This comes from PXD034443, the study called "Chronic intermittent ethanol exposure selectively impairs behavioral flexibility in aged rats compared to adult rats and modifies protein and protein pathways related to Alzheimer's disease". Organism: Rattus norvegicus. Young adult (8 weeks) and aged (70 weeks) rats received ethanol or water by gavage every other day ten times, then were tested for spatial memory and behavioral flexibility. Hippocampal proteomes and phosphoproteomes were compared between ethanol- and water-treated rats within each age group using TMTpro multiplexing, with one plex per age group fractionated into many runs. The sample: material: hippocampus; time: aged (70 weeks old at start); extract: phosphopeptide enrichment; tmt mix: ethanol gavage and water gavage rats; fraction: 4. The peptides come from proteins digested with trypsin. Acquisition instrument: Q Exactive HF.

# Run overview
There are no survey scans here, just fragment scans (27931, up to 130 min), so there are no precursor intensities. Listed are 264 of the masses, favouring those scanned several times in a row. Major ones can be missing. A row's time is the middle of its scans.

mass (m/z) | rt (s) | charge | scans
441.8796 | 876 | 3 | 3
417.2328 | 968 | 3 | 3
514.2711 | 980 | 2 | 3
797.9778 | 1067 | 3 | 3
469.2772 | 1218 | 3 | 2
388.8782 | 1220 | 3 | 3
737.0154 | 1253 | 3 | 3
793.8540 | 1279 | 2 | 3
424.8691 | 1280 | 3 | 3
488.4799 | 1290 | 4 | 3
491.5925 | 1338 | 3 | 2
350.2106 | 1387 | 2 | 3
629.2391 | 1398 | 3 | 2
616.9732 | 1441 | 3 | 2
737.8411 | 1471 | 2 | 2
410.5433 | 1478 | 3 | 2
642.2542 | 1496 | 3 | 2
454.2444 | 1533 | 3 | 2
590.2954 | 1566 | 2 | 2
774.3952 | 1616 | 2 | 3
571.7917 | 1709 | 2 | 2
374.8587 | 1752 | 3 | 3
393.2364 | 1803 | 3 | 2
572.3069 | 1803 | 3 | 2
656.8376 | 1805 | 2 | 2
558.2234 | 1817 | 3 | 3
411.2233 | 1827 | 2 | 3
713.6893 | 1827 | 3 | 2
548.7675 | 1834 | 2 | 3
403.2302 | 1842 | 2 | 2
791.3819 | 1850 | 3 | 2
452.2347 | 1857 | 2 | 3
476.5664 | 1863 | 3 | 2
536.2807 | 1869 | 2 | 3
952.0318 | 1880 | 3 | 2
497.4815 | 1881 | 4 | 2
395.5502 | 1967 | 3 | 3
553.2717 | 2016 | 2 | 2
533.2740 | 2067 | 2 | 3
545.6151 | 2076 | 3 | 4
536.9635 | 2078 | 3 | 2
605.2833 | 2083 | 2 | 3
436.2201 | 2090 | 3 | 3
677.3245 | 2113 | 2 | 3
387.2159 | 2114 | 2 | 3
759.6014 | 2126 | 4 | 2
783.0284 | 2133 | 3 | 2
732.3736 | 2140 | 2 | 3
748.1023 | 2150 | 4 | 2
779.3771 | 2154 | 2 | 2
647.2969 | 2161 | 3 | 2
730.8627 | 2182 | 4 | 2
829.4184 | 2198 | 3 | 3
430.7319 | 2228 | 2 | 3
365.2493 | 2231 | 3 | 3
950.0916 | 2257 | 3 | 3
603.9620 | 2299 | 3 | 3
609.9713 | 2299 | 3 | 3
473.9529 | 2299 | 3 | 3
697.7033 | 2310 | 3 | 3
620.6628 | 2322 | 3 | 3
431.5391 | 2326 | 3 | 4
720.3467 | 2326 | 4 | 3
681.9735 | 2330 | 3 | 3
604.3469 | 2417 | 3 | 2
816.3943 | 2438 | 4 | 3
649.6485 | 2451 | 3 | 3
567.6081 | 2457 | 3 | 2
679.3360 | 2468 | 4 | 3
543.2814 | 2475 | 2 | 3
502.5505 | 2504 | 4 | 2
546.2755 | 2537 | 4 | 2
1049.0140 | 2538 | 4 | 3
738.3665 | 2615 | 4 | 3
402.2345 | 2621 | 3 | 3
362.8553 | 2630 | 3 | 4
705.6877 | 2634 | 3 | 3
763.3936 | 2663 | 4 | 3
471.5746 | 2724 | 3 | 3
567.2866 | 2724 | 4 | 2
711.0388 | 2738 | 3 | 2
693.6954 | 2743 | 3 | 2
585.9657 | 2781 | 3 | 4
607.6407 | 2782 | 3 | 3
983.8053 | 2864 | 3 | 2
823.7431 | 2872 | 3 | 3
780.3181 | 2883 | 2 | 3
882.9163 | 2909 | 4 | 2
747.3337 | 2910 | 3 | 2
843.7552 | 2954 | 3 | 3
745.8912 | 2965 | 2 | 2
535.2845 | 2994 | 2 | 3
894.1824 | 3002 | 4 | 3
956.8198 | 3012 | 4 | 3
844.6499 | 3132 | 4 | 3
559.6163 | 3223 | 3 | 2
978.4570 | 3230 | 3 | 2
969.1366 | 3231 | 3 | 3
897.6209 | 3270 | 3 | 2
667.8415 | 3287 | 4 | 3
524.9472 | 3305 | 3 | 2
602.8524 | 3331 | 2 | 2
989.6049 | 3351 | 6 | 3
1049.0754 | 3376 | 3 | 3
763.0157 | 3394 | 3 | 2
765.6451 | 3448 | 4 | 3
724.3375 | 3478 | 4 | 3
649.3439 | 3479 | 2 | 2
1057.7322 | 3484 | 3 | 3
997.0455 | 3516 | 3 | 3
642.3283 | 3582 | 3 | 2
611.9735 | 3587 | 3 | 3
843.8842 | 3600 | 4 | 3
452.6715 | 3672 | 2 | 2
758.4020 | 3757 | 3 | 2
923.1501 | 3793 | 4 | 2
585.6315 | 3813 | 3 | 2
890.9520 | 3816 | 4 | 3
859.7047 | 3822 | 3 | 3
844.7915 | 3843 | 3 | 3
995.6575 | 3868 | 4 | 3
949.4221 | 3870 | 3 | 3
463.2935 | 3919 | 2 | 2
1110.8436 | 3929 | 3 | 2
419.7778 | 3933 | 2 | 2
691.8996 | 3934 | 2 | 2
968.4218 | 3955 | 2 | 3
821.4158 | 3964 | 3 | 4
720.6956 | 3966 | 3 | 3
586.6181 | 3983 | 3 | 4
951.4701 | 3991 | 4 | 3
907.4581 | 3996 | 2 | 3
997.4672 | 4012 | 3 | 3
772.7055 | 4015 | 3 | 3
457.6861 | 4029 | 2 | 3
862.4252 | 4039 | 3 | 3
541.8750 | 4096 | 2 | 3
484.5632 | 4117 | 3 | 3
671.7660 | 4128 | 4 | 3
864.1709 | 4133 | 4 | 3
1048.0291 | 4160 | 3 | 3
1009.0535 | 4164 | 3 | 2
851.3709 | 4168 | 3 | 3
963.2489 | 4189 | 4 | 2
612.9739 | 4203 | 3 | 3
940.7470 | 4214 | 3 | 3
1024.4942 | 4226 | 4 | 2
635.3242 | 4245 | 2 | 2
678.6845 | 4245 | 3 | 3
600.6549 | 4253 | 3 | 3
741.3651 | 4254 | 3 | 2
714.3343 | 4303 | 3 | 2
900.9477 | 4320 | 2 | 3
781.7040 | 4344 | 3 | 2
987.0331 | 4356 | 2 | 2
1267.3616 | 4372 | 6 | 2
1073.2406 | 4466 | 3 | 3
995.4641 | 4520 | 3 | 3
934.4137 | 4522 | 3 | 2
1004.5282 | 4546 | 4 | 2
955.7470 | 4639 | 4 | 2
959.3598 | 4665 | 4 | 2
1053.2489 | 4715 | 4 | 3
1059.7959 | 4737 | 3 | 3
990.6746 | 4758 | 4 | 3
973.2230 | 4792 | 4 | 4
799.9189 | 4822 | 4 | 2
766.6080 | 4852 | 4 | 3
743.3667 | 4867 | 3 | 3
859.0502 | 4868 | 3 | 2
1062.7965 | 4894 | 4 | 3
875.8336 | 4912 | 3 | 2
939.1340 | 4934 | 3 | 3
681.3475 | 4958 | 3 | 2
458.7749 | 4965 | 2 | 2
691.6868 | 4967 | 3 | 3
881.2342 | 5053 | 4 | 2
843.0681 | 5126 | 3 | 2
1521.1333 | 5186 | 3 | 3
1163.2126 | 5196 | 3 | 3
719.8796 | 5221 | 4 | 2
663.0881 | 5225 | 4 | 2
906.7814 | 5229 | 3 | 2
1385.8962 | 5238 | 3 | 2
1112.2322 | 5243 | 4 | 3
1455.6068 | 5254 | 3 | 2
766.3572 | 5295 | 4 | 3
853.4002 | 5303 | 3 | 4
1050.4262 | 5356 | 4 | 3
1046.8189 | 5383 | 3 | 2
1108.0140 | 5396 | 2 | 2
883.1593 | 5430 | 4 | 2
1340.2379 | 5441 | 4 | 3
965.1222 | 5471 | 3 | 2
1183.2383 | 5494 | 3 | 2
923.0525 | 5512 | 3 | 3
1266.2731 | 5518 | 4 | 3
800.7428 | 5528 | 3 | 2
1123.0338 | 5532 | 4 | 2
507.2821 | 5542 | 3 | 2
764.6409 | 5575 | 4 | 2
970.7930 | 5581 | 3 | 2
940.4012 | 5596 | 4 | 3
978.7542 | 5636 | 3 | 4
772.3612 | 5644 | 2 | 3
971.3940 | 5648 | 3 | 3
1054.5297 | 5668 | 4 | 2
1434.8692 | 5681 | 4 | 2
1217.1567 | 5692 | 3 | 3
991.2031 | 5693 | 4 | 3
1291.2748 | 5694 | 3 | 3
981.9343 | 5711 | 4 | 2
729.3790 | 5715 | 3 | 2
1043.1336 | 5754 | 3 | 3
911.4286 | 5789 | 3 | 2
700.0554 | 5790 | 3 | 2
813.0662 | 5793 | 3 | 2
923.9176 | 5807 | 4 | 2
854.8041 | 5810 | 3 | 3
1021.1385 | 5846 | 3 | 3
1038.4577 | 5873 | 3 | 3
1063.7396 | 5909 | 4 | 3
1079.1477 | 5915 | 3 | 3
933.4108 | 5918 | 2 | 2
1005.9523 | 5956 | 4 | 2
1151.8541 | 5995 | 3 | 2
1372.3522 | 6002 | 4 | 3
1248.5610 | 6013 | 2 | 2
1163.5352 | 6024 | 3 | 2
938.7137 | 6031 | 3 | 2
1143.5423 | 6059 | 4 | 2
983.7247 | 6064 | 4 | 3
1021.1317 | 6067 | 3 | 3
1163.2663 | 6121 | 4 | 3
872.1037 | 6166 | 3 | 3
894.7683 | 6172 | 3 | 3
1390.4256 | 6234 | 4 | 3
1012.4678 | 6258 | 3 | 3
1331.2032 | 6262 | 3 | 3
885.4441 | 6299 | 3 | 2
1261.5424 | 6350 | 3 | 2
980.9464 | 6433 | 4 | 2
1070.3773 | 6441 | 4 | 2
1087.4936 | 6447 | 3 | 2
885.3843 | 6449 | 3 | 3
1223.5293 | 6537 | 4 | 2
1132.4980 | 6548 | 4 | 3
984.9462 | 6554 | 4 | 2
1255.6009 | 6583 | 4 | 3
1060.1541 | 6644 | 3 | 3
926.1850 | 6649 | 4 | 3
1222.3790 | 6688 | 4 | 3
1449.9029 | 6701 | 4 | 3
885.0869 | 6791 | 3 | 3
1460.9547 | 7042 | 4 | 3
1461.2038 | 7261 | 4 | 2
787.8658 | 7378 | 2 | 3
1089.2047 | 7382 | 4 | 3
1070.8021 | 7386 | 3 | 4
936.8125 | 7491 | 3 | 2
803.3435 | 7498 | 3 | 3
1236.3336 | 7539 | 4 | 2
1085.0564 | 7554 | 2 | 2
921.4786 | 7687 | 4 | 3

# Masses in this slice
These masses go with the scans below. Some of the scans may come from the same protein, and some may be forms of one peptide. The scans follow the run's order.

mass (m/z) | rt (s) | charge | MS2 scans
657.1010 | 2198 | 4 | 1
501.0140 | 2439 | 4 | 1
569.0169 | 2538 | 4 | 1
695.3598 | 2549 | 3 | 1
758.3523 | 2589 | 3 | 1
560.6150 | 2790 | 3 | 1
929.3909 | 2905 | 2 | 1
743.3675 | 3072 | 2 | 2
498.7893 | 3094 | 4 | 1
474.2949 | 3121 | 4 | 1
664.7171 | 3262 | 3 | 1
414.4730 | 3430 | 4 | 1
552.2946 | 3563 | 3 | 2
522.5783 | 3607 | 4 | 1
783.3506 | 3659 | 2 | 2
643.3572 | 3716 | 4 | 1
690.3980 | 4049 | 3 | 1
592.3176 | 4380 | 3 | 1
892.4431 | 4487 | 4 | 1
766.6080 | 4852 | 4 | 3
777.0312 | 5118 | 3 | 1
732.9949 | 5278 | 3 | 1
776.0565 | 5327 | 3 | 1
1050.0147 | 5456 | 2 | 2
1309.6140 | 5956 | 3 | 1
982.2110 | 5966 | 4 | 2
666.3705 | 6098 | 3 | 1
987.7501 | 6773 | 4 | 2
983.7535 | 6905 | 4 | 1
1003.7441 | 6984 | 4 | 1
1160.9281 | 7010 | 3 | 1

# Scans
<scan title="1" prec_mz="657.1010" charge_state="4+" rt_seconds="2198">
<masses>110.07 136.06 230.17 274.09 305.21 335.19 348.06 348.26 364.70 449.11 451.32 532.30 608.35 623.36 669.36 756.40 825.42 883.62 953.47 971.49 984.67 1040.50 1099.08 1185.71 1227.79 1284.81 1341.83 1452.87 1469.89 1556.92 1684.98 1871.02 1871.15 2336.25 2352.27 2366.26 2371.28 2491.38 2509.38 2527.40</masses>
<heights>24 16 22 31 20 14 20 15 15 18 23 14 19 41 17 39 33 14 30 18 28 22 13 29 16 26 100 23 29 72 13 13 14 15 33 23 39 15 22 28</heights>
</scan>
Ion assignments: 110.07 -> imm H, 305.21 -> tag ion, 335.19 -> b4-H3PO4++, 348.26 -> a1+, 451.32 -> y1+, 532.30 -> b3-H3PO4+, 669.36 -> b4-H3PO4+, 756.40 -> b5-H3PO4+, 883.62 -> y2+, 971.49 -> b7-H3PO4+, 984.67 -> y3+, 1227.79 -> y6+, 1284.81 -> y7+, 1341.83 -> y8+, 1452.87 -> y9-NH3+, 1469.89 -> y9+, 1556.92 -> y10+, 1684.98 -> y11+
Proposed peptides: {"[TMTpro]-AS[Phospho]SHSSQSQGGGSVTK[TMTpro]K[TMTpro]": "tentative, 50%", "[TMTpro]-ASS[Phospho]HSSQSQGGGSVTK[TMTpro]K[TMTpro]": "tentative, 45%"}

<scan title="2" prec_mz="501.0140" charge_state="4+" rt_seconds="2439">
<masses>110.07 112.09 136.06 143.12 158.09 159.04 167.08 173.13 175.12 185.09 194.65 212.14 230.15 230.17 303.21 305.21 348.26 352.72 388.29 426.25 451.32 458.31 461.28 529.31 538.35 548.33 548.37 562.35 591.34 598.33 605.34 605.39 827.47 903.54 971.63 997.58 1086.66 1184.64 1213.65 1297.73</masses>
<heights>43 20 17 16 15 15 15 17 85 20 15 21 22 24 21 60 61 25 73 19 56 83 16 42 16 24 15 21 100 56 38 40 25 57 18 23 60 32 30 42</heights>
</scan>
Ion assignments: nothing assigned
Proposed peptides: none found

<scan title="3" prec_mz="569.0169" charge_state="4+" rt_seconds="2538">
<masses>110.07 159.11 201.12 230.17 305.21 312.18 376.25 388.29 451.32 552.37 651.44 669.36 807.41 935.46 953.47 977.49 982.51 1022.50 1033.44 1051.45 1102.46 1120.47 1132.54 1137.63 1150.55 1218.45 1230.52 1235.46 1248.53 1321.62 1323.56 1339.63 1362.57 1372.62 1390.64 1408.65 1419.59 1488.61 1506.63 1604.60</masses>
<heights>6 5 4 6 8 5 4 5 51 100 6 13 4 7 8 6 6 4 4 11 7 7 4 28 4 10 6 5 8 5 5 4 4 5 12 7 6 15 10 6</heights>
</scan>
Ion assignments: 110.07 -> imm H, 201.12 -> int. VT, 305.21 -> tag ion, 376.25 -> b1+, 451.32 -> y1+, 552.37 -> y2+, 651.44 -> y3+, 669.36 -> b4-H3PO4+, 1051.45 -> b7-H3PO4+, 1218.45 -> b8-H2O+, 1323.56 -> b10-H3PO4+, 1604.60 -> b13-H2O+
Proposed peptides: {"[TMTpro]-ASS[Phospho]HS[Phospho]SQSQGGGSVTK[TMTpro]": "speculative, 15%", "[TMTpro]-ASS[Phospho]HSS[Phospho]QSQGGGSVTK[TMTpro]": "speculative, 15%", "[TMTpro]-AS[Phospho]SHSS[Phospho]QSQGGGSVTK[TMTpro]": "speculative, 15%", "[TMTpro]-AS[Phospho]SHS[Phospho]SQSQGGGSVTK[TMTpro]": "speculative, 15%"}

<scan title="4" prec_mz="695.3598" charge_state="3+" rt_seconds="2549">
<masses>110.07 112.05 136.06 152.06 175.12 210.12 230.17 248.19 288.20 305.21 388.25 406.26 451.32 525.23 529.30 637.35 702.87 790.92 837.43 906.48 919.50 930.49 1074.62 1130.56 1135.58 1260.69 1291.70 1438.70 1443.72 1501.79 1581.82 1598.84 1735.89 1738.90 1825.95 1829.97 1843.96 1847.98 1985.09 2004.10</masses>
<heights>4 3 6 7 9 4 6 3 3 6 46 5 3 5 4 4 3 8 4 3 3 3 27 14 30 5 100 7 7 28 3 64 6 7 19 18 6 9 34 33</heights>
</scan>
Ion assignments: 175.12 -> y1+, 305.21 -> tag ion, 406.26 -> b1+, 529.30 -> y7-NH3++, 790.92 -> y13-H3PO4++, 906.48 -> b13-H3PO4++, 1074.62 -> y7+, 1260.69 -> y9+
Proposed peptides: {"[TMTpro]-TPPGS[Phospho]GEPPK[TMTpro]SGER": "tentative, 50%", "[TMTpro]-T[Phospho]PPGSGEPPK[TMTpro]SGER": "speculative, 35%"}

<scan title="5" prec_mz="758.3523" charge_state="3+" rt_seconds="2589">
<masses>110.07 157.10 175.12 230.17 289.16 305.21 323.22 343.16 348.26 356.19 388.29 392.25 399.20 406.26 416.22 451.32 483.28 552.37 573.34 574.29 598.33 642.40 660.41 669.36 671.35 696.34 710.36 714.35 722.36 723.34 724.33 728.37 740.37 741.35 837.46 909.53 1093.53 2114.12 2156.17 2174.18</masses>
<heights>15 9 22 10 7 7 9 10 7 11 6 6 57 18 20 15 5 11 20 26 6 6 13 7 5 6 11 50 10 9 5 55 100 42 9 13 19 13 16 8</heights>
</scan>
Ion assignments: 110.07 -> imm H, 305.21 -> tag ion, 348.26 -> a1+, 451.32 -> y1+, 552.37 -> y2+, 669.36 -> b4-H2O+, 710.36 -> y11++, 909.53 -> y7+
Proposed peptides: {"[TMTpro]-ASSHS[Phospho]SQS[Phospho]QGGGSVTK[TMTpro]": "speculative, 15%", "[TMTpro]-ASS[Phospho]HS[Phospho]SQSQGGGSVTK[TMTpro]": "speculative, 15%", "[TMTpro]-ASSHS[Phospho]S[Phospho]QSQGGGSVTK[TMTpro]": "speculative, 10%", "[TMTpro]-AS[Phospho]SHS[Phospho]SQSQGGGSVTK[TMTpro]": "speculative, 10%"}

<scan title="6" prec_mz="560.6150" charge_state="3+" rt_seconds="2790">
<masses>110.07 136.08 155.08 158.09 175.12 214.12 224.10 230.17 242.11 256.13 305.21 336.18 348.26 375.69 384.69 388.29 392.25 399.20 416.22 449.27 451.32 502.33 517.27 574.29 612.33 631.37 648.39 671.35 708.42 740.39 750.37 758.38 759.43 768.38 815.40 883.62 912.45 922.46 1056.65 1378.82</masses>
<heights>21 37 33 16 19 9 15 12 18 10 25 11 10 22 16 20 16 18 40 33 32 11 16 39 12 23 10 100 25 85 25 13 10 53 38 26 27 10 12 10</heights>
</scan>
Ion assignments: 136.08 -> imm Y, 155.08 -> int. PG, 158.09 -> y1-NH3+, 175.12 -> y1+, 224.10 -> int. SPG-H2O, 242.11 -> int. SPG, 256.13 -> int. PGT, 305.21 -> tag ion, 336.18 -> y7++, 392.25 -> b1+, 399.20 -> y4-NH3+, 416.22 -> y4+, 449.27 -> b2+, 517.27 -> y5+, 574.29 -> y6+, 612.33 -> b3+, 671.35 -> y7+, 740.39 -> a5+, 750.37 -> b5-H2O+, 758.38 -> y8+, 768.38 -> b5+, 815.40 -> y9+, 912.45 -> y10+, 922.46 -> b7+
Proposed peptides: {"[TMTpro]-SGYS[Dehydrated]SPGSPGTPGSR": "tentative, 45%", "[TMTpro]-SGYSS[Dehydrated]PGSPGTPGSR": "tentative, 45%"}

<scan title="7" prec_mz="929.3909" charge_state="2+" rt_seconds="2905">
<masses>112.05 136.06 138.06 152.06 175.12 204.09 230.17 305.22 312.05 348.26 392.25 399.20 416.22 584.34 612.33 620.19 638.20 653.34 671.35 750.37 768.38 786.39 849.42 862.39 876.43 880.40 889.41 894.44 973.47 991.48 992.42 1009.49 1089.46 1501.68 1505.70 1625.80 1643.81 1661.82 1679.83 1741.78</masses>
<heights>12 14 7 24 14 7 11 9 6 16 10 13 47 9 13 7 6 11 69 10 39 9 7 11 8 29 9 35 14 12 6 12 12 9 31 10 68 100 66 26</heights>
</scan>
Ion assignments: 175.12 -> y1+, 305.22 -> tag ion, 392.25 -> b1+, 399.20 -> y4-NH3+, 416.22 -> y4+, 584.34 -> a3+, 612.33 -> b3+, 653.34 -> y7-H2O+, 671.35 -> y7+, 768.38 -> b5-H3PO4+, 880.40 -> precursor-H3PO4++, 894.44 -> y10-H3PO4+, 992.42 -> y10+, 1089.46 -> b8-H3PO4+
Proposed peptides: {"[TMTpro]-SGYSS[Phospho]PGS[Phospho]PGTPGSR": "fair, 70%", "[TMTpro]-SGYS[Phospho]SPGS[Phospho]PGTPGSR": "speculative, 15%"}

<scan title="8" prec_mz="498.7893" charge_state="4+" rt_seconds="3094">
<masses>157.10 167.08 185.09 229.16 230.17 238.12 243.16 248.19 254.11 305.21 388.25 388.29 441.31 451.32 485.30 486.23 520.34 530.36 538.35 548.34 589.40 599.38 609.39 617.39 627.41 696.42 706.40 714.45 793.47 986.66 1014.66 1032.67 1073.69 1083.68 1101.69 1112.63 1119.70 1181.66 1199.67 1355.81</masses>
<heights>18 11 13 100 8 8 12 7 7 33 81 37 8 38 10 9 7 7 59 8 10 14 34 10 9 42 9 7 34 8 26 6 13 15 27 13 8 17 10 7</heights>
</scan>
Ion assignments: 157.10 -> int. SP-CO, 167.08 -> int. SP-H2O, 185.09 -> int. SP, 305.21 -> tag ion, 451.32 -> y1+, 485.30 -> b2-H3PO4+, 486.23 -> b1+, 520.34 -> y2-H2O+, 530.36 -> int. PK[TMTpro], 538.35 -> y2+, 599.38 -> int. PK[TMTpro]S-H2O, 609.39 -> y3+, 617.39 -> int. PK[TMTpro]S, 627.41 -> int. PPK[TMTpro], 696.42 -> y4+, 714.45 -> int. PPK[TMTpro]S, 793.47 -> y5+, 1014.66 -> b4-H3PO4+, 1101.69 -> b5-H3PO4+, 1112.63 -> b4+, 1181.66 -> b5-H2O+, 1199.67 -> b5+
Proposed peptides: {"[TMTpro]-T[Phospho]PPK[TMTpro]SPSASK[TMTpro]": "firm, 99%"}

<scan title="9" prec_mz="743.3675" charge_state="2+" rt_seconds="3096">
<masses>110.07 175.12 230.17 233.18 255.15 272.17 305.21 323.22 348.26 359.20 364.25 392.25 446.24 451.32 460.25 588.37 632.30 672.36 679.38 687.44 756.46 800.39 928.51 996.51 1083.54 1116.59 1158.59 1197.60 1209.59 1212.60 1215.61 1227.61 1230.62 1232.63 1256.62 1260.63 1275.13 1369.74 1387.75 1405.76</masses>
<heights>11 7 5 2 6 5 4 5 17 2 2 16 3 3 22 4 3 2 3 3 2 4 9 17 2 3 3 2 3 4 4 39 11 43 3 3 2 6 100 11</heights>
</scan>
Ion assignments: 175.12 -> y1+, 255.15 -> y2-NH3+, 272.17 -> y2+, 305.21 -> tag ion, 359.20 -> y3+, 364.25 -> a1+, 392.25 -> b1+, 460.25 -> y4+, 588.37 -> b3+, 632.30 -> y6+, 687.44 -> b4+, 756.46 -> b5-H3PO4+, 800.39 -> y8-H3PO4+, 928.51 -> b7-H3PO4+, 996.51 -> y10-H3PO4+, 1116.59 -> b9-H3PO4+
Proposed peptides: {"[TMTpro]-SPVVS[Phospho]GDTSPR": "firm, 99%"}

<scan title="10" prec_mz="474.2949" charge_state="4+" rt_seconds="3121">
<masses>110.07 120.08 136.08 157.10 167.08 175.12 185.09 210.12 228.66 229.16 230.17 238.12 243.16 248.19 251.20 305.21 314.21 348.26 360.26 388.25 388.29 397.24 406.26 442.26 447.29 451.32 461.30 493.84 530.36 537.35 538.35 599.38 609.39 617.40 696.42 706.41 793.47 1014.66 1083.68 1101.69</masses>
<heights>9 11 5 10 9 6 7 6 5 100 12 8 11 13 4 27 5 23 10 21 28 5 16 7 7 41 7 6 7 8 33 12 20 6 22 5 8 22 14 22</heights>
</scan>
Compared with scan 8, the neutral mass is about 97.98 Da lighter. Recurring here: scan 8's y1+, y2+, y3+, y4+ and y5+. Shifted by that mass: scan 8's b5+ to 1101.69.
Ion assignments: 305.21 -> tag ion, 397.24 -> y5++, 406.26 -> b1+, 451.32 -> y1+, 538.35 -> y2+, 599.38 -> int. PK[TMTpro]S[Dehydrated], 609.39 -> y3+, 696.42 -> y4+, 793.47 -> y5+, 1014.66 -> b4-H2O+, 1083.68 -> b5-H2O+, 1101.69 -> b5+
Proposed peptides: {"[TMTpro]-TPPK[TMTpro]S[Dehydrated]PSASK[TMTpro]": "tentative, 55%", "[TMTpro]-T[Dehydrated]PPK[TMTpro]SPSASK[TMTpro]": "speculative, 25%"}

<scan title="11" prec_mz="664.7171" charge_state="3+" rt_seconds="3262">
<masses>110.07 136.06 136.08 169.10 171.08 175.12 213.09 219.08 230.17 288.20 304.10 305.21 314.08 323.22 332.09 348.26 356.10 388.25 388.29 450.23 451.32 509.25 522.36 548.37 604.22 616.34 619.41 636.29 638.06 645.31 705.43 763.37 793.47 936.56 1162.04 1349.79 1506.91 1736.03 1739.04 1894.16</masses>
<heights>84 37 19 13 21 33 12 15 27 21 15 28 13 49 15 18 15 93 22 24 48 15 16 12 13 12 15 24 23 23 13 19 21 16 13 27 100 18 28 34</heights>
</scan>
Ion assignments: 305.21 -> tag ion, 451.32 -> y1+, 705.43 -> y8++, 793.47 -> y5+, 1506.91 -> y9+
Proposed peptides: {"[TMTpro]-T[Phospho]PPK[TMTpro]SPSASK[TMTpro]": "good, 85%"}

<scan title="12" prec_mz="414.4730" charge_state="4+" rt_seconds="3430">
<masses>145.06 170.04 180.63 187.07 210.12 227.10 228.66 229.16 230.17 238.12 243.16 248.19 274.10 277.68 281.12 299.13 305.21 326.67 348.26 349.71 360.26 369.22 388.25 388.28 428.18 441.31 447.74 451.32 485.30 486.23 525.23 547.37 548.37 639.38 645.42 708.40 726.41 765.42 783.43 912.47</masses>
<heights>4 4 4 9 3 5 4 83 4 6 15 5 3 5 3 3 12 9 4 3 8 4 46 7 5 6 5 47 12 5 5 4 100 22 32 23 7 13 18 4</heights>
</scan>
Ion assignments: 145.06 -> int. GS, 187.07 -> int. GE, 227.10 -> int. EP, 274.10 -> int. SGE, 299.13 -> int. PGSG, 305.21 -> tag ion, 428.18 -> int. PGSGE, 451.32 -> y1+, 485.30 -> b2-H3PO4+, 486.23 -> b1+, 525.23 -> int. PPGSGE, 548.37 -> y2+, 639.38 -> b4-H3PO4+, 645.42 -> y3+, 726.41 -> b5-H3PO4+, 783.43 -> b6-H3PO4+, 912.47 -> b7-H3PO4+
Proposed peptides: {"[TMTpro]-T[Phospho]PPGSGEPPK[TMTpro]": "firm, 99%"}

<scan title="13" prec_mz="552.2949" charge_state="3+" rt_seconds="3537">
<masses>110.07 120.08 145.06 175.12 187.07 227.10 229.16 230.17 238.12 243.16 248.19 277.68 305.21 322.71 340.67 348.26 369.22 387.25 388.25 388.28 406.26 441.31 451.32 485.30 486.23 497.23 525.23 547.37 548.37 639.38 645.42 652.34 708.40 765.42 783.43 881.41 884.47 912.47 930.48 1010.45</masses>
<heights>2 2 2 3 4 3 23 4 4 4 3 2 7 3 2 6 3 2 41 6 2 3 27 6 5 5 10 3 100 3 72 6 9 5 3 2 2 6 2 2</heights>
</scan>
Same neutral mass as scan 12, at another charge, but 2 min later. Recurring here: scan 12's b1+, y1+, y2+ and y3+.
Ion assignments: 145.06 -> int. GS, 187.07 -> int. GE, 227.10 -> int. EP, 305.21 -> tag ion, 451.32 -> y1+, 485.30 -> b2-H3PO4+, 486.23 -> b1+, 525.23 -> int. PPGSGE, 548.37 -> y2+, 639.38 -> b4-H3PO4+, 645.42 -> y3+, 652.34 -> a3+, 783.43 -> b6-H3PO4+, 881.41 -> b6+, 912.47 -> b7-H3PO4+, 1010.45 -> b7+
Proposed peptides: {"[TMTpro]-T[Phospho]PPGSGEPPK[TMTpro]": "firm, 99%"}

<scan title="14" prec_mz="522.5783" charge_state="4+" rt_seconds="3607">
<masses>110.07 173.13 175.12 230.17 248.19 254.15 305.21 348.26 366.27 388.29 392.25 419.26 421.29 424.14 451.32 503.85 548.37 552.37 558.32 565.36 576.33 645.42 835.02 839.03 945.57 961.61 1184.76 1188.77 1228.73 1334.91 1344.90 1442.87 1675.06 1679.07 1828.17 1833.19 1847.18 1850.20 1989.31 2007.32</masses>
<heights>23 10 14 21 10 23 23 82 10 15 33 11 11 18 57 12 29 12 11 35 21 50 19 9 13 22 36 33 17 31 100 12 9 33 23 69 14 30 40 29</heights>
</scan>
Ion assignments: 305.21 -> tag ion, 421.29 -> b6+++, 451.32 -> y1+, 503.85 -> b4++, 548.37 -> y2+, 645.42 -> y3+, 1344.90 -> b7-H3PO4+, 1442.87 -> b7+
Proposed peptides: {"[TMTpro]-K[TMTpro]VAVVRT[Phospho]PPK[TMTpro]": "firm, 99%"}

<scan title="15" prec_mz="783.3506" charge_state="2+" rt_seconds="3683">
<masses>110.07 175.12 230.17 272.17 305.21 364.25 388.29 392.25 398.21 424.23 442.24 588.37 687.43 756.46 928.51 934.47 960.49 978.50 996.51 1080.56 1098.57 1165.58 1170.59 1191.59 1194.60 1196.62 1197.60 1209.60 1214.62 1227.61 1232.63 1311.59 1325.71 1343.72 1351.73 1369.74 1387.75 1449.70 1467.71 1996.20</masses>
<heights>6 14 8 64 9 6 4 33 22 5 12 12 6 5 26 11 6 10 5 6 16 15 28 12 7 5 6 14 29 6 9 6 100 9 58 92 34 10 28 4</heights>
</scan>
Relative to scan 9, the neutral mass is about 79.97 Da heavier. Recurring here: scan 9's b1+, b3+, b4+, y1+ and y2+.
Ion assignments: 175.12 -> y1+, 272.17 -> y2+, 305.21 -> tag ion, 364.25 -> a1+, 392.25 -> b1+, 442.24 -> y4-H3PO4+, 588.37 -> b3+, 687.43 -> b4+, 756.46 -> b5-H3PO4+, 928.51 -> b7-H3PO4+
Proposed peptides: {"[TMTpro]-SPVVS[Phospho]GDTS[Phospho]PR": "good, 95%"}

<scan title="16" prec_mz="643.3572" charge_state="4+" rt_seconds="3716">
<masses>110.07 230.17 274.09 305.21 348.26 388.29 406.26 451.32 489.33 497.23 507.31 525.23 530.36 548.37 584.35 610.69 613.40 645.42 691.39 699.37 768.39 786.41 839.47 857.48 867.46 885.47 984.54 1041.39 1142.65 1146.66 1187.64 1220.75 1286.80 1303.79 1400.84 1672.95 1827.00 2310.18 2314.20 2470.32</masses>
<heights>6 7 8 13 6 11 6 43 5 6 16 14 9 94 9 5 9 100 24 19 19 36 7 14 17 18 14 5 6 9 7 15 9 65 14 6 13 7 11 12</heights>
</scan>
Compared with scan 12, the neutral mass is about 915.54 Da heavier. The peaks in common include scan 12's y1+, y2+ and y3+.
Ion assignments: 305.21 -> tag ion, 406.26 -> b1+, 451.32 -> y1+, 507.31 -> b2+, 525.23 -> int. PPGSGE, 530.36 -> y2-H2O+, 548.37 -> y2+, 645.42 -> y3+, 691.39 -> b4+, 1220.75 -> b6+, 1303.79 -> b7-H3PO4+, 1400.84 -> b8-H3PO4+
Proposed peptides: {"[TMTpro]-TTPSPK[TMTpro]T[Phospho]PPGSGEPPK[TMTpro]": "good, 85%", "[TMTpro]-TTPSPK[TMTpro]TPPGS[Phospho]GEPPK[TMTpro]": "speculative, 10%"}

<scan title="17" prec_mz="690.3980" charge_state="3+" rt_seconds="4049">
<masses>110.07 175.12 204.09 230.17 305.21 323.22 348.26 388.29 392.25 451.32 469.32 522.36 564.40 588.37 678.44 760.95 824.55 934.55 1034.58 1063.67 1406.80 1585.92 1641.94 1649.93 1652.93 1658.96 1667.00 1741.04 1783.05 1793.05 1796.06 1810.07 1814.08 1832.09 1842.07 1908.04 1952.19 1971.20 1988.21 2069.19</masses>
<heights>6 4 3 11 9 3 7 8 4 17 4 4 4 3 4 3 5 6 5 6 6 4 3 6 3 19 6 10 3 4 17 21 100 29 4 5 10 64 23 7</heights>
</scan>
Ion assignments: 305.21 -> tag ion, 392.25 -> b1+, 451.32 -> y1+, 469.32 -> b3++, 564.40 -> y2+, 678.44 -> y3+, 760.95 -> b9-H3PO4++, 824.55 -> b2+, 1034.58 -> y7-H3PO4+, 1063.67 -> b5-H3PO4+, 2069.19 -> precursor+
Proposed peptides: {"[TMTpro]-SK[TMTpro]IGS[Phospho]TENLK[TMTpro]": "fair, 75%", "[TMTpro]-SK[TMTpro]IGST[Phospho]ENLK[TMTpro]": "speculative, 15%"}

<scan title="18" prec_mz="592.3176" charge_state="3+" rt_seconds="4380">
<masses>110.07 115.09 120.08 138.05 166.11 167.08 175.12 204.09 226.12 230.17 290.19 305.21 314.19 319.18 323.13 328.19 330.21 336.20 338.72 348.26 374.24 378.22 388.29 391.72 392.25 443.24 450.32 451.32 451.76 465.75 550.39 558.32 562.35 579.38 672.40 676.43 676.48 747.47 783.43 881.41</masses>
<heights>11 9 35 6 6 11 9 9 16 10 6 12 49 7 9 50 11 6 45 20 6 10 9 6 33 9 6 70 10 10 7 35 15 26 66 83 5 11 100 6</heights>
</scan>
Ion assignments: 120.08 -> imm F, 226.12 -> int. PQ, 290.19 -> y2++, 305.21 -> tag ion, 330.21 -> y3-NH3++, 338.72 -> y3++, 374.24 -> y4++, 392.25 -> b1+, 451.32 -> y1+, 558.32 -> b3-H3PO4+, 562.35 -> y2-NH3+, 579.38 -> y2+, 676.43 -> y3+, 747.47 -> y4+, 783.43 -> b5-H3PO4+, 881.41 -> b5+
Proposed peptides: {"[TMTpro]-SPS[Phospho]PQFAPQK[TMTpro]": "firm, 99%"}

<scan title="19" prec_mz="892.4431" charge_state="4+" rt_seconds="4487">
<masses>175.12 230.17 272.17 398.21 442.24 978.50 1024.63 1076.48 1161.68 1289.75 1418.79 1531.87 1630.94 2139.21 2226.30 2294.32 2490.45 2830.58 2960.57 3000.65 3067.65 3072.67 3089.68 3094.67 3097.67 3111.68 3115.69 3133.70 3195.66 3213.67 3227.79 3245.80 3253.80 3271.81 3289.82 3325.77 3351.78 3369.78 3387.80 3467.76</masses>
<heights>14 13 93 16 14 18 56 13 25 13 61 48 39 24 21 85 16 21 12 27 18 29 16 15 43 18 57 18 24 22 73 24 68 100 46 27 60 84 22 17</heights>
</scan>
Ion assignments: 175.12 -> y1+, 272.17 -> y2+, 442.24 -> y4-H3PO4+, 1024.63 -> b4+, 1076.48 -> y10-H3PO4+, 1161.68 -> b5+, 1289.75 -> b7+, 1418.79 -> b8+, 1531.87 -> b9+, 1630.94 -> b10+, 2226.30 -> b12+
Proposed peptides: {"[TMTpro]-AK[TMTpro]TDHGAEIVYK[TMTpro]S[Phospho]PVVS[Phospho]GDTS[Phospho]PR": "good, 85%", "[TMTpro]-AK[TMTpro]TDHGAEIVYK[TMTpro]S[Phospho]PVVS[Phospho]GDT[Phospho]SPR": "speculative, 10%"}

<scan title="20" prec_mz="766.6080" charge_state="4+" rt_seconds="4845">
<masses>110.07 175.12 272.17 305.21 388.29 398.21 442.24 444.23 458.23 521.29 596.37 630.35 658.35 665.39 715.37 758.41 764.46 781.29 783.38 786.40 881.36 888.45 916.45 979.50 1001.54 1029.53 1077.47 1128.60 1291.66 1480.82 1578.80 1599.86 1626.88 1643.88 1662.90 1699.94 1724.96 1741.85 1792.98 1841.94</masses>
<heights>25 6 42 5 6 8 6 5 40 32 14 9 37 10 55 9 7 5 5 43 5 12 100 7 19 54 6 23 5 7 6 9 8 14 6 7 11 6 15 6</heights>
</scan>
Compared with scan 19, this peptide measures about 503.34 Da lighter. Shared peaks include that scan's y1+ and y2+. Shifted by that mass: scan 19's b4+ to 521.29 (b2+ here), b5+ to 658.35 (b3+ here), b7+ to 786.40 (b5+ here).
Ion assignments: 110.07 -> imm H, 175.12 -> y1+, 272.17 -> y2+, 305.21 -> tag ion, 442.24 -> y4-H3PO4+, 458.23 -> b6++, 521.29 -> b2+, 596.37 -> int. YK[TMTpro], 630.35 -> a3+, 658.35 -> b3+, 715.37 -> b4+, 758.41 -> a5+, 781.29 -> y7-H3PO4+, 786.40 -> b5+
Proposed peptides: {"[TMTpro]-TDHGAEIVYK[TMTpro]S[Phospho]PVVS[Phospho]GDTS[Phospho]PR": "fair, 65%", "[TMTpro]-TDHGAEIVY[Phospho]K[TMTpro]SPVVS[Phospho]GDTS[Phospho]PR": "speculative, 10%", "[TMTpro]-TDHGAEIVYK[TMTpro]S[Phospho]PVVS[Phospho]GDT[Phospho]SPR": "speculative, 5%"}

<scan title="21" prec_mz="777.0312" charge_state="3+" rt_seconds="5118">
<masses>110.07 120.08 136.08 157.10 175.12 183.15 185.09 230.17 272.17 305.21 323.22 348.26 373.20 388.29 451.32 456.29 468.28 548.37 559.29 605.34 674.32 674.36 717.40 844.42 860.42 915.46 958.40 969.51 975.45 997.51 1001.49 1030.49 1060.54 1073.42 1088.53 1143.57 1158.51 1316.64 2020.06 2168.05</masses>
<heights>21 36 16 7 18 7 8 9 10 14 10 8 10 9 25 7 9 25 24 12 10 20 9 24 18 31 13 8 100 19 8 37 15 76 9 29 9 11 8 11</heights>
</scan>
Ion assignments: 110.07 -> imm H, 136.08 -> imm Y, 175.12 -> y1+, 305.21 -> tag ion, 373.20 -> b4-H3PO4++, 468.28 -> b1+, 559.29 -> y4+, 605.34 -> b2+, 674.32 -> y5+, 674.36 -> b3-H3PO4+, 844.42 -> y7+, 860.42 -> b5-H3PO4+, 915.46 -> y8+, 958.40 -> b5+, 975.45 -> b6-H3PO4+, 1030.49 -> y9+, 1073.42 -> b6+, 1088.53 -> b7-H3PO4+, 1143.57 -> y10+, 1316.64 -> b9-H3PO4+
Proposed peptides: {"[TMTpro]-YHS[Phospho]ADDILDAGLDQQQR": "firm, 99%"}

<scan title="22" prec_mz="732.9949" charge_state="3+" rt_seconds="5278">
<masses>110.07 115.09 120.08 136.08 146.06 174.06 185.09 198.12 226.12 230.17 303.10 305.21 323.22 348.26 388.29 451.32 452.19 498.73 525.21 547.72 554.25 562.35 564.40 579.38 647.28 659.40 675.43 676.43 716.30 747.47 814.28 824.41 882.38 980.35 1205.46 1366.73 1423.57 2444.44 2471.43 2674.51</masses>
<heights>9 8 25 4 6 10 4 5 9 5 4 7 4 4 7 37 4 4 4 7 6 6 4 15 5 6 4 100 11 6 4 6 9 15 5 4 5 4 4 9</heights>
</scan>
Relative to scan 18, this peptide measures about 422.03 Da heavier. Recurring here: scan 18's y1+, y2+, y3+ and y4+. Shifted by that mass: that scan's b1+ to 814.28 (b6+ here).
Ion assignments: 120.08 -> imm F, 146.06 -> a1+, 174.06 -> b1+, 198.12 -> int. PQ-CO, 226.12 -> int. PQ, 303.10 -> b2+, 305.21 -> tag ion, 451.32 -> y1+, 562.35 -> y2-NH3+, 579.38 -> y2+, 647.28 -> b5+, 659.40 -> y3-NH3+, 676.43 -> y3+, 716.30 -> b6-H3PO4+, 747.47 -> y4+, 814.28 -> b6+, 980.35 -> b8-H3PO4+, 1205.46 -> b10-H3PO4+, 1423.57 -> b12-H3PO4+
Proposed peptides: {"[Acetyl]-METSRS[Phospho]PS[Phospho]PQFAPQK[TMTpro]": "good, 95%"}

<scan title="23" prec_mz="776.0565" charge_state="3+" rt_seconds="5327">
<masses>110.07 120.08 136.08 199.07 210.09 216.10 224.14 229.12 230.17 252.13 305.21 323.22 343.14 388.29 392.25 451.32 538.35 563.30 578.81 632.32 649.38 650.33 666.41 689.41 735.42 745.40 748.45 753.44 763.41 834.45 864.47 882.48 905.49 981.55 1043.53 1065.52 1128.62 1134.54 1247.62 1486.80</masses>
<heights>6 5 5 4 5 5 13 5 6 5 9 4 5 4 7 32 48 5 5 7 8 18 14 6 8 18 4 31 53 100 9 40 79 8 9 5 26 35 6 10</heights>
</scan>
Ion assignments: 216.10 -> int. SQ, 229.12 -> int. VE, 305.21 -> tag ion, 451.32 -> y1+, 538.35 -> y2+, 563.30 -> b2+, 632.32 -> b3-H2O+, 649.38 -> y3-NH3+, 650.33 -> b3+, 666.41 -> y3+, 735.42 -> a4+, 745.40 -> b4-H2O+, 753.44 -> y4+, 763.41 -> b4+, 834.45 -> b5+, 864.47 -> y5-H2O+, 882.48 -> y5+, 905.49 -> b6+, 981.55 -> y6+, 1065.52 -> b7+, 1134.54 -> b8-H3PO4+, 1247.62 -> b9-H3PO4+
Proposed peptides: {"[TMTpro]-EESLAAC[Carbamidomethyl]S[Phospho]LVESQSK[TMTpro]": "firm, 99%"}

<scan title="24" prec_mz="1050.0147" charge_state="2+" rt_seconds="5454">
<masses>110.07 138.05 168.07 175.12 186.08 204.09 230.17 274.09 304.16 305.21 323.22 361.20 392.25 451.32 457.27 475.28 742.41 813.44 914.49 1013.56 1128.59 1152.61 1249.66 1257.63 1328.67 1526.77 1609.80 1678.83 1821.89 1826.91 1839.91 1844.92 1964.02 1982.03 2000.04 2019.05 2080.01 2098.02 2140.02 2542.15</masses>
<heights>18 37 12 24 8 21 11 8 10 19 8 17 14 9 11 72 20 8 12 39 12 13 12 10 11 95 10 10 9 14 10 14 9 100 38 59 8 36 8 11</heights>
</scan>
Ion assignments: 175.12 -> y1+, 304.16 -> y2+, 305.21 -> tag ion, 392.25 -> b1+, 475.28 -> b2-H3PO4+, 742.41 -> y6+, 813.44 -> y7+, 914.49 -> y8+, 1013.56 -> y9+, 1128.59 -> y10+, 1257.63 -> y11+, 1328.67 -> y12+, 1526.77 -> y14+, 1609.80 -> y15-H3PO4+
Proposed peptides: {"[TMTpro]-ST[Phospho]PTAEDVTAPLVEER": "firm, 99%"}

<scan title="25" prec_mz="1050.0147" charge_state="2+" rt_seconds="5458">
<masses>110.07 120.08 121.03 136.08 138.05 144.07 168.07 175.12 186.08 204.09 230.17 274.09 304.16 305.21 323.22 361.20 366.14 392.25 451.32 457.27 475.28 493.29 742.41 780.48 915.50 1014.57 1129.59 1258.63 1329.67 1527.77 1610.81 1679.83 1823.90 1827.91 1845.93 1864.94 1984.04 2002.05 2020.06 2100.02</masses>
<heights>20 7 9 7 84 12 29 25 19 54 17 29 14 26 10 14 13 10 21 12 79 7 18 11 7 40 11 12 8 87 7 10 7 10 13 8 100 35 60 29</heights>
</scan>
The same precursor as scan 24 and at about the same time. A modification may sit on another residue here, which would move the fragments between the two sites. Recurring here: that scan's b1+, y1+, y2+ and y6+.
Ion assignments: 175.12 -> y1+, 304.16 -> y2+, 305.21 -> tag ion, 392.25 -> b1+, 475.28 -> b2-H2O+, 493.29 -> b2+, 742.41 -> y6+
Proposed peptides: {"[TMTpro]-STPT[Phospho]AEDVTAPLVEER": "tentative, 60%", "[TMTpro]-ST[Phospho]PTAEDVTAPLVEER": "speculative, 20%", "[TMTpro]-STPTAEDVT[Phospho]APLVEER": "speculative, 5%"}

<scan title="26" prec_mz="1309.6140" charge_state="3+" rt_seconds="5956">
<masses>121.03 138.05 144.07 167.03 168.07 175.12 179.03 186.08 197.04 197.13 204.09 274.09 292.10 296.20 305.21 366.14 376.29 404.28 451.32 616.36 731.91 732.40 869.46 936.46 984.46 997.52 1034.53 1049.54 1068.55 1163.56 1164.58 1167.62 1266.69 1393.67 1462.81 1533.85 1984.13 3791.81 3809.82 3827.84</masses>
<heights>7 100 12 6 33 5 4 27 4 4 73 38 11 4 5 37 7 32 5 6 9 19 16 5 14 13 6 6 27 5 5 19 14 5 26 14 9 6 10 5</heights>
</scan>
Ion assignments: 175.12 -> y1+, 296.20 -> int. PVV, 305.21 -> tag ion, 376.29 -> a1+, 404.28 -> b1+, 616.36 -> b3+, 731.91 -> y13++, 732.40 -> y6+, 869.46 -> y7+, 997.52 -> y8+, 1034.53 -> b7+, 1068.55 -> y9+, 1167.62 -> y10+, 1266.69 -> y11+, 1393.67 -> b10+, 1462.81 -> y13+, 1533.85 -> y14+
Proposed peptides: {"[TMTpro]-VPDTSTEETESDASS[Phospho]DIEDAPVVVAQHSLTQQR as its M+1 isotope": "speculative, 30%", "[TMTpro]-VPDTSTEETESDAS[Phospho]SDIEDAPVVVAQHSLTQQR as its M+1 isotope": "speculative, 30%", "[TMTpro]-VPDTSTEETES[Phospho]DASSDIEDAPVVVAQHSLTQQR as its M+1 isotope": "speculative, 25%"}

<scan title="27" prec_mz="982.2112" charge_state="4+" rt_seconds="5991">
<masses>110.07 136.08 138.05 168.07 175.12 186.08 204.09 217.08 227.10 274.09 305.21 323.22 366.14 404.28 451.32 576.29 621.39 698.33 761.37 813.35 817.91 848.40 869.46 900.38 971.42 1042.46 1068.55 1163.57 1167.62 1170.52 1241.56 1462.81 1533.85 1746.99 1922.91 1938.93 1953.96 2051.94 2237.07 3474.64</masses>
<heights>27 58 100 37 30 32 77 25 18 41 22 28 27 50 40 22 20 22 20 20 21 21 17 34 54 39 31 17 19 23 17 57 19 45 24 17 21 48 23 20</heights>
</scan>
Ion assignments: 110.07 -> imm H, 175.12 -> y1+, 305.21 -> tag ion, 404.28 -> b1+, 869.46 -> y7+, 1068.55 -> y9+, 1163.57 -> b8+, 1167.62 -> y10+, 1462.81 -> y13+, 1533.85 -> y14+
Proposed peptides: {"[TMTpro]-VPDTSTEETES[Phospho]DASSDIEDAPVVVAQHSLTQQR": "speculative, 25%", "[TMTpro]-VPDTSTEETESDASS[Phospho]DIEDAPVVVAQHSLTQQR": "speculative, 25%", "[TMTpro]-VPDTSTEETESDAS[Phospho]SDIEDAPVVVAQHSLTQQR": "speculative, 25%", "[TMTpro]-VPDTSTEET[Phospho]ESDASSDIEDAPVVVAQHSLTQQR": "speculative, 5%"}

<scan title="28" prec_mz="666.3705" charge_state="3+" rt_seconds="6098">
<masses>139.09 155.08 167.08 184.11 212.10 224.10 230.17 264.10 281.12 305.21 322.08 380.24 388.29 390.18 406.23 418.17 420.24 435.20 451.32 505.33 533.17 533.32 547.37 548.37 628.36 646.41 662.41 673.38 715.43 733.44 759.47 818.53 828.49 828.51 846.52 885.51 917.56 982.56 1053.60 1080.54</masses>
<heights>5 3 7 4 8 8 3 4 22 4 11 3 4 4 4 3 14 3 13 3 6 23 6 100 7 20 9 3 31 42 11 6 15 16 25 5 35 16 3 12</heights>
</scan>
Ion assignments: 155.08 -> int. PG, 184.11 -> int. PN-CO, 212.10 -> int. PN, 305.21 -> tag ion, 322.08 -> int. PGS[Phospho], 380.24 -> y4++, 420.24 -> b1+, 451.32 -> y1+, 505.33 -> a2+, 533.17 -> int. PGS[Phospho]PN, 533.32 -> b2+, 548.37 -> y2+, 646.41 -> b3+, 662.41 -> y3+, 715.43 -> b4-H2O+, 733.44 -> b4+, 759.47 -> y4+, 818.53 -> a5+, 828.49 -> y5-H3PO4+, 828.51 -> b5-H2O+, 846.52 -> b5+, 885.51 -> y6-H3PO4+, 917.56 -> b6+, 982.56 -> y7-H3PO4+, 1053.60 -> y8-H3PO4+, 1080.54 -> y7+
Proposed peptides: {"[TMTpro]-DIISLAPGS[Phospho]PNPK[TMTpro]": "firm, 99%"}

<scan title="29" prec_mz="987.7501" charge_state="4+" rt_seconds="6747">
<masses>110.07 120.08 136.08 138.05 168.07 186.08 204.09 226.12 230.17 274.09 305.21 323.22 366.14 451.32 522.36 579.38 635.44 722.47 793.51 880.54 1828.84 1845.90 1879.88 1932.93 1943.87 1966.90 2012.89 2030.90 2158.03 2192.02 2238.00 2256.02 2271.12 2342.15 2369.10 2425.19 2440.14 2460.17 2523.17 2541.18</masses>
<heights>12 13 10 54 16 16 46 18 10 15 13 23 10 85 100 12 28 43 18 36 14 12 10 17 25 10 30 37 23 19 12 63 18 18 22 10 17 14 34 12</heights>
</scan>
Ion assignments: 110.07 -> imm H, 226.12 -> int. PQ, 305.21 -> tag ion, 451.32 -> y1+, 522.36 -> y2+, 635.44 -> y3+, 722.47 -> y4+, 793.51 -> y5+, 880.54 -> y6+, 1828.84 -> b14+, 1845.90 -> b15-H3PO4+, 1879.88 -> b15-CH4SO+, 1932.93 -> b16-H3PO4+, 1943.87 -> b15+, 1966.90 -> b16-CH4SO+, 2012.89 -> b16-H2O+, 2030.90 -> b16+, 2158.03 -> b18-H3PO4+, 2192.02 -> b18-CH4SO+, 2238.00 -> b18-H2O+, 2256.02 -> b18+, 2271.12 -> b19-H3PO4+, 2342.15 -> b20-H3PO4+, 2369.10 -> b19+, 2440.14 -> b20+, 2523.17 -> b21-H2O+, 2541.18 -> b21+
Proposed peptides: {"[TMTpro]-HLSNVSSTGS[Phospho]IDM[Oxidation]VDSPQLATLADEVSASLAK[TMTpro]": "speculative, 20%", "[TMTpro]-HLSNVSS[Phospho]TGSIDM[Oxidation]VDSPQLATLADEVSASLAK[TMTpro]": "speculative, 20%", "[TMTpro]-HLSNVS[Phospho]STGSIDM[Oxidation]VDSPQLATLADEVSASLAK[TMTpro]": "speculative, 20%", "[TMTpro]-HLS[Phospho]NVSSTGSIDM[Oxidation]VDSPQLATLADEVSASLAK[TMTpro]": "speculative, 15%"}

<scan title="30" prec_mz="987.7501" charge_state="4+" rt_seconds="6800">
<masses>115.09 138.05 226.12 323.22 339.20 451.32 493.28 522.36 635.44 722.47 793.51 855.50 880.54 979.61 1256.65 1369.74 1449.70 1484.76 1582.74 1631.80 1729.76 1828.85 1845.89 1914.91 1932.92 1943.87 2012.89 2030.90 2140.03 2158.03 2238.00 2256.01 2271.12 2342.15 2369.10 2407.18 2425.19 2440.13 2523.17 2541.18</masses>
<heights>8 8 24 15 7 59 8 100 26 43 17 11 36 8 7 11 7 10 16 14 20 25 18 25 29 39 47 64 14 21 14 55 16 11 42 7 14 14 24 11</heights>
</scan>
Ion assignments: 226.12 -> int. PQ, 339.20 -> int. PQL, 451.32 -> y1+, 522.36 -> y2+, 635.44 -> y3+, 722.47 -> y4+, 793.51 -> y5+, 855.50 -> b5+, 880.54 -> y6+, 979.61 -> y7+, 1256.65 -> b10-H3PO4+, 1369.74 -> b11-H3PO4+, 1449.70 -> b11-H2O+, 1484.76 -> b12-H3PO4+, 1582.74 -> b12+, 1631.80 -> b13-H3PO4+, 1729.76 -> b13+, 1828.85 -> b14+, 1845.89 -> b15-H3PO4+, 1932.92 -> b16-H3PO4+, 1943.87 -> b15+, 2012.89 -> b16-H2O+, 2030.90 -> b16+, 2158.03 -> b18-H3PO4+, 2238.00 -> b18-H2O+, 2256.01 -> b18+, 2271.12 -> b19-H3PO4+, 2342.15 -> b20-H3PO4+, 2369.10 -> b19+, 2440.13 -> b20+, 2523.17 -> b21-H2O+, 2541.18 -> b21+
Proposed peptides: {"[TMTpro]-HLSNVSS[Phospho]TGSIDM[Oxidation]VDSPQLATLADEVSASLAK[TMTpro]": "speculative, 35%", "[TMTpro]-HLSNVS[Phospho]STGSIDM[Oxidation]VDSPQLATLADEVSASLAK[TMTpro]": "speculative, 30%", "[TMTpro]-HLSNVSSTGS[Phospho]IDM[Oxidation]VDSPQLATLADEVSASLAK[TMTpro]": "speculative, 15%", "[TMTpro]-HLSNVSST[Phospho]GSIDM[Oxidation]VDSPQLATLADEVSASLAK[TMTpro]": "speculative, 15%"}

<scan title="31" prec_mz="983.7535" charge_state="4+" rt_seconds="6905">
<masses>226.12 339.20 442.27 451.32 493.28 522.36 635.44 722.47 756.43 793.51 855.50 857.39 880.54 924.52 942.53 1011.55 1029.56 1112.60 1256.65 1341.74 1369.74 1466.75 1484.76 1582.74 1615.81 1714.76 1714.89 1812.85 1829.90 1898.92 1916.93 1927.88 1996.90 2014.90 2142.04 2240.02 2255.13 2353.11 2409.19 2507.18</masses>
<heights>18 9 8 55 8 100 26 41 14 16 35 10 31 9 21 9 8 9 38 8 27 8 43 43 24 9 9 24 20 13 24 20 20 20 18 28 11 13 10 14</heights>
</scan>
Ion assignments: 226.12 -> int. PQ, 339.20 -> int. PQL, 442.27 -> b1+, 451.32 -> y1+, 522.36 -> y2+, 635.44 -> y3+, 722.47 -> y4+, 756.43 -> b4+, 793.51 -> y5+, 855.50 -> b5+, 857.39 -> b13++, 880.54 -> y6+, 924.52 -> b6-H2O+, 942.53 -> b6+, 1011.55 -> b7-H2O+, 1029.56 -> b7+, 1112.60 -> b8-H2O+, 1256.65 -> b10-H3PO4+, 1369.74 -> b11-H3PO4+, 1484.76 -> b12-H3PO4+, 1582.74 -> b12+, 1615.81 -> b13-H3PO4+, 1812.85 -> b14+, 1829.90 -> b15-H3PO4+, 1916.93 -> b16-H3PO4+, 1927.88 -> b15+, 1996.90 -> b16-H2O+, 2014.90 -> b16+, 2142.04 -> b18-H3PO4+, 2240.02 -> b18+, 2255.13 -> b19-H3PO4+, 2353.11 -> b19+, 2507.18 -> b21-H2O+
Proposed peptides: {"[TMTpro]-HLSNVSSTGS[Phospho]IDMVDSPQLATLADEVSASLAK[TMTpro]": "tentative, 60%", "[TMTpro]-HLSNVSST[Phospho]GSIDMVDSPQLATLADEVSASLAK[TMTpro]": "speculative, 35%"}

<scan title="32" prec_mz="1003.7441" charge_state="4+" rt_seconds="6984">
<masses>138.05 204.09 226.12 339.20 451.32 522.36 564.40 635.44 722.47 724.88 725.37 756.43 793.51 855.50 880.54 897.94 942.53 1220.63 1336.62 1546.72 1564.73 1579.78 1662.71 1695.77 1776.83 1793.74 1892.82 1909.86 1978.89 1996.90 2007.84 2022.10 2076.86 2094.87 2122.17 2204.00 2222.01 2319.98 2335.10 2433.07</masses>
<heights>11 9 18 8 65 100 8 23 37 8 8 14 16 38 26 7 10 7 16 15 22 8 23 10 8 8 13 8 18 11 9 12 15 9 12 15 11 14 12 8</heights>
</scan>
Ion assignments: 226.12 -> int. PQ, 339.20 -> int. PQL, 451.32 -> y1+, 522.36 -> y2+, 635.44 -> y3+, 722.47 -> y4+, 756.43 -> b4+, 793.51 -> y5+, 855.50 -> b5+, 880.54 -> y6+, 942.53 -> b6+, 1336.62 -> b10-H3PO4+, 1564.73 -> b12-H3PO4+, 1579.78 -> y28-H3PO4++, 1662.71 -> b12+, 1695.77 -> b13-H3PO4+, 1776.83 -> y31-H2O++, 1793.74 -> b13+, 1892.82 -> b14+, 1909.86 -> b15-H3PO4+, 1996.90 -> b16-H3PO4+, 2007.84 -> b15+, 2076.86 -> b16-H2O+, 2094.87 -> b16+, 2222.01 -> b18-H3PO4+, 2319.98 -> b18+, 2335.10 -> b19-H3PO4+, 2433.07 -> b19+
Proposed peptides: {"[TMTpro]-HLSNVSS[Phospho]TGS[Phospho]IDMVDSPQLATLADEVSASLAK[TMTpro]": "tentative, 45%", "[TMTpro]-HLSNVSS[Phospho]T[Phospho]GSIDMVDSPQLATLADEVSASLAK[TMTpro]": "speculative, 30%", "[TMTpro]-HLSNVSST[Phospho]GS[Phospho]IDMVDSPQLATLADEVSASLAK[TMTpro]": "speculative, 20%"}

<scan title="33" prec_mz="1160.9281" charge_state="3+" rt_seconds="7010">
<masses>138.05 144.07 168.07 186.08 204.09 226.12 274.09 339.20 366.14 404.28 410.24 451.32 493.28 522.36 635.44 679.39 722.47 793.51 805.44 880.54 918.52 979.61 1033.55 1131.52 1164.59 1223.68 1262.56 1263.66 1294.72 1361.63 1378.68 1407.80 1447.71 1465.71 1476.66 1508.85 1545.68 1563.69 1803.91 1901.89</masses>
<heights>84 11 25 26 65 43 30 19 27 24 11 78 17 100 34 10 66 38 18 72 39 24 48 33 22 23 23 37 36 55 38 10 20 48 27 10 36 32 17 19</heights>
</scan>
Ion assignments: 226.12 -> int. PQ, 339.20 -> int. PQL, 404.28 -> b1+, 410.24 -> int. PQLA, 451.32 -> y1+, 522.36 -> y2+, 635.44 -> y3+, 679.39 -> b4+, 722.47 -> y4+, 793.51 -> y5+, 805.44 -> b6-H3PO4+, 880.54 -> y6+, 918.52 -> b7-H3PO4+, 979.61 -> y7+, 1033.55 -> b8-H3PO4+, 1131.52 -> b8+, 1164.59 -> b9-H3PO4+, 1223.68 -> y9+, 1262.56 -> b9+, 1263.66 -> b10-H3PO4+, 1294.72 -> y10+, 1361.63 -> b10+, 1378.68 -> b11-H3PO4+, 1407.80 -> y11+, 1465.71 -> b12-H3PO4+, 1476.66 -> b11+, 1508.85 -> y12+, 1545.68 -> b12-H2O+, 1563.69 -> b12+, 1803.91 -> b15-H3PO4+, 1901.89 -> b15+
Proposed peptides: {"[TMTpro]-VSSTGS[Phospho]IDMVDSPQLATLADEVSASLAK[TMTpro]": "good, 85%", "[TMTpro]-VSS[Phospho]TGSIDMVDSPQLATLADEVSASLAK[TMTpro]": "speculative, 5%"}

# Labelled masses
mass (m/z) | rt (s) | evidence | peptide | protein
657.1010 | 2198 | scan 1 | [TMTpro]-AS[Phospho]SHSSQSQGGGSVTK[TMTpro]K[TMTpro] (site uncertain) | Lmna
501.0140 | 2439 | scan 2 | unknown | -
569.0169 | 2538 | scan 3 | [TMTpro]-ASS[Phospho]HS[Phospho]SQSQGGGSVTK[TMTpro] (only a guess) | Lmna, if the peptide is right
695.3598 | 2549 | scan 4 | [TMTpro]-TPPGS[Phospho]GEPPK[TMTpro]SGER (site uncertain) | Mapt
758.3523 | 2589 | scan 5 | [TMTpro]-ASSHS[Phospho]SQS[Phospho]QGGGSVTK[TMTpro] (only a guess) | Lmna, if the peptide is right
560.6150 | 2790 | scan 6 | [TMTpro]-SGYS[Dehydrated]SPGSPGTPGSR (site uncertain) | Mapt
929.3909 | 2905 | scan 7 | [TMTpro]-SGYSS[Phospho]PGS[Phospho]PGTPGSR (site uncertain) | Mapt
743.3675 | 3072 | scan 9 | [TMTpro]-SPVVS[Phospho]GDTSPR | Mapt
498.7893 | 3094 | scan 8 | [TMTpro]-T[Phospho]PPK[TMTpro]SPSASK[TMTpro] | Mapt
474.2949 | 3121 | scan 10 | [TMTpro]-TPPK[TMTpro]S[Dehydrated]PSASK[TMTpro] (uncertain) | Mapt, if the peptide is right
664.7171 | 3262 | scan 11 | [TMTpro]-T[Phospho]PPK[TMTpro]SPSASK[TMTpro] | Mapt
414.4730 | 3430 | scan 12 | [TMTpro]-T[Phospho]PPGSGEPPK[TMTpro] | Mapt
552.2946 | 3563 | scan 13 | [TMTpro]-T[Phospho]PPGSGEPPK[TMTpro] | Mapt
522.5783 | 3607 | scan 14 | [TMTpro]-K[TMTpro]VAVVRT[Phospho]PPK[TMTpro] | Mapt
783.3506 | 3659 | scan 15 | [TMTpro]-SPVVS[Phospho]GDTS[Phospho]PR | Mapt
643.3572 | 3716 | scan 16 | [TMTpro]-TTPSPK[TMTpro]T[Phospho]PPGSGEPPK[TMTpro] (site uncertain) | Mapt
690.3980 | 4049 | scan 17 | [TMTpro]-SK[TMTpro]IGS[Phospho]TENLK[TMTpro] (site uncertain) | Mapt
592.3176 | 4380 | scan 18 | [TMTpro]-SPS[Phospho]PQFAPQK[TMTpro] | Shroom2
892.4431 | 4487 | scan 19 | [TMTpro]-AK[TMTpro]TDHGAEIVYK[TMTpro]S[Phospho]PVVS[Phospho]GDTS[Phospho]PR (site uncertain) | Mapt
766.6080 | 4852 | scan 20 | [TMTpro]-TDHGAEIVYK[TMTpro]S[Phospho]PVVS[Phospho]GDTS[Phospho]PR (uncertain) | Mapt, if the peptide is right
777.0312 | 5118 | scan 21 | [TMTpro]-YHS[Phospho]ADDILDAGLDQQQR | Shroom2
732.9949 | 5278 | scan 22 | [Acetyl]-METSRS[Phospho]PS[Phospho]PQFAPQK[TMTpro] | Shroom2
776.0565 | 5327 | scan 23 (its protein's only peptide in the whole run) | [TMTpro]-EESLAAC[Carbamidomethyl]S[Phospho]LVESQSK[TMTpro] | Islr2 (rests on one peptide)
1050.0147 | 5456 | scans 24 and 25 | [TMTpro]-ST[Phospho]PTAEDVTAPLVEER | Mapt
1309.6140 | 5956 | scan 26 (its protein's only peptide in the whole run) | [TMTpro]-VPDTSTEETESDASS[Phospho]DIEDAPVVVAQHSLTQQR as its M+1 isotope (site uncertain) | Rnf146 (rests on one peptide)
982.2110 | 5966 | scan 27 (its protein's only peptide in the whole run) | [TMTpro]-VPDTSTEETES[Phospho]DASSDIEDAPVVVAQHSLTQQR (only a guess) | Rnf146, if the peptide is right (rests on one peptide)
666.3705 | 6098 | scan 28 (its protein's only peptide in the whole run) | [TMTpro]-DIISLAPGS[Phospho]PNPK[TMTpro] | Aadat (rests on one peptide)
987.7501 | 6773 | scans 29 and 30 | [TMTpro]-HLSNVSS[Phospho]TGSIDM[Oxidation]VDSPQLATLADEVSASLAK[TMTpro] (site uncertain) | Mapt
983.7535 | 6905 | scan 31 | [TMTpro]-HLSNVSSTGS[Phospho]IDMVDSPQLATLADEVSASLAK[TMTpro] (site uncertain) | Mapt
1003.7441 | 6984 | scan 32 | [TMTpro]-HLSNVSS[Phospho]TGS[Phospho]IDMVDSPQLATLADEVSASLAK[TMTpro] (site uncertain) | Mapt
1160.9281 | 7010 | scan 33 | [TMTpro]-VSSTGS[Phospho]IDMVDSPQLATLADEVSASLAK[TMTpro] (site uncertain) | Mapt

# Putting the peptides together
- Scans 4, 6, 7, 8, 9, 11, 12, 13, 14, 15, 16, 17, 19, 24, 25, 30, 31, 32 and 33: 12 peptides of Microtubule-associated protein tau (Mapt, P19332). These scans cover residues 57-72, 486-520, 536-551, 569-578 and 695-749 of its 752 residues. Scans 10, 20 and 29 may belong here too.
- Scans 18, 21 and 22: 3 peptides of Protein Shroom2 (Shroom2, Q7TP36). These scans cover residues 804-820 and 913-927 of its 1423 residues.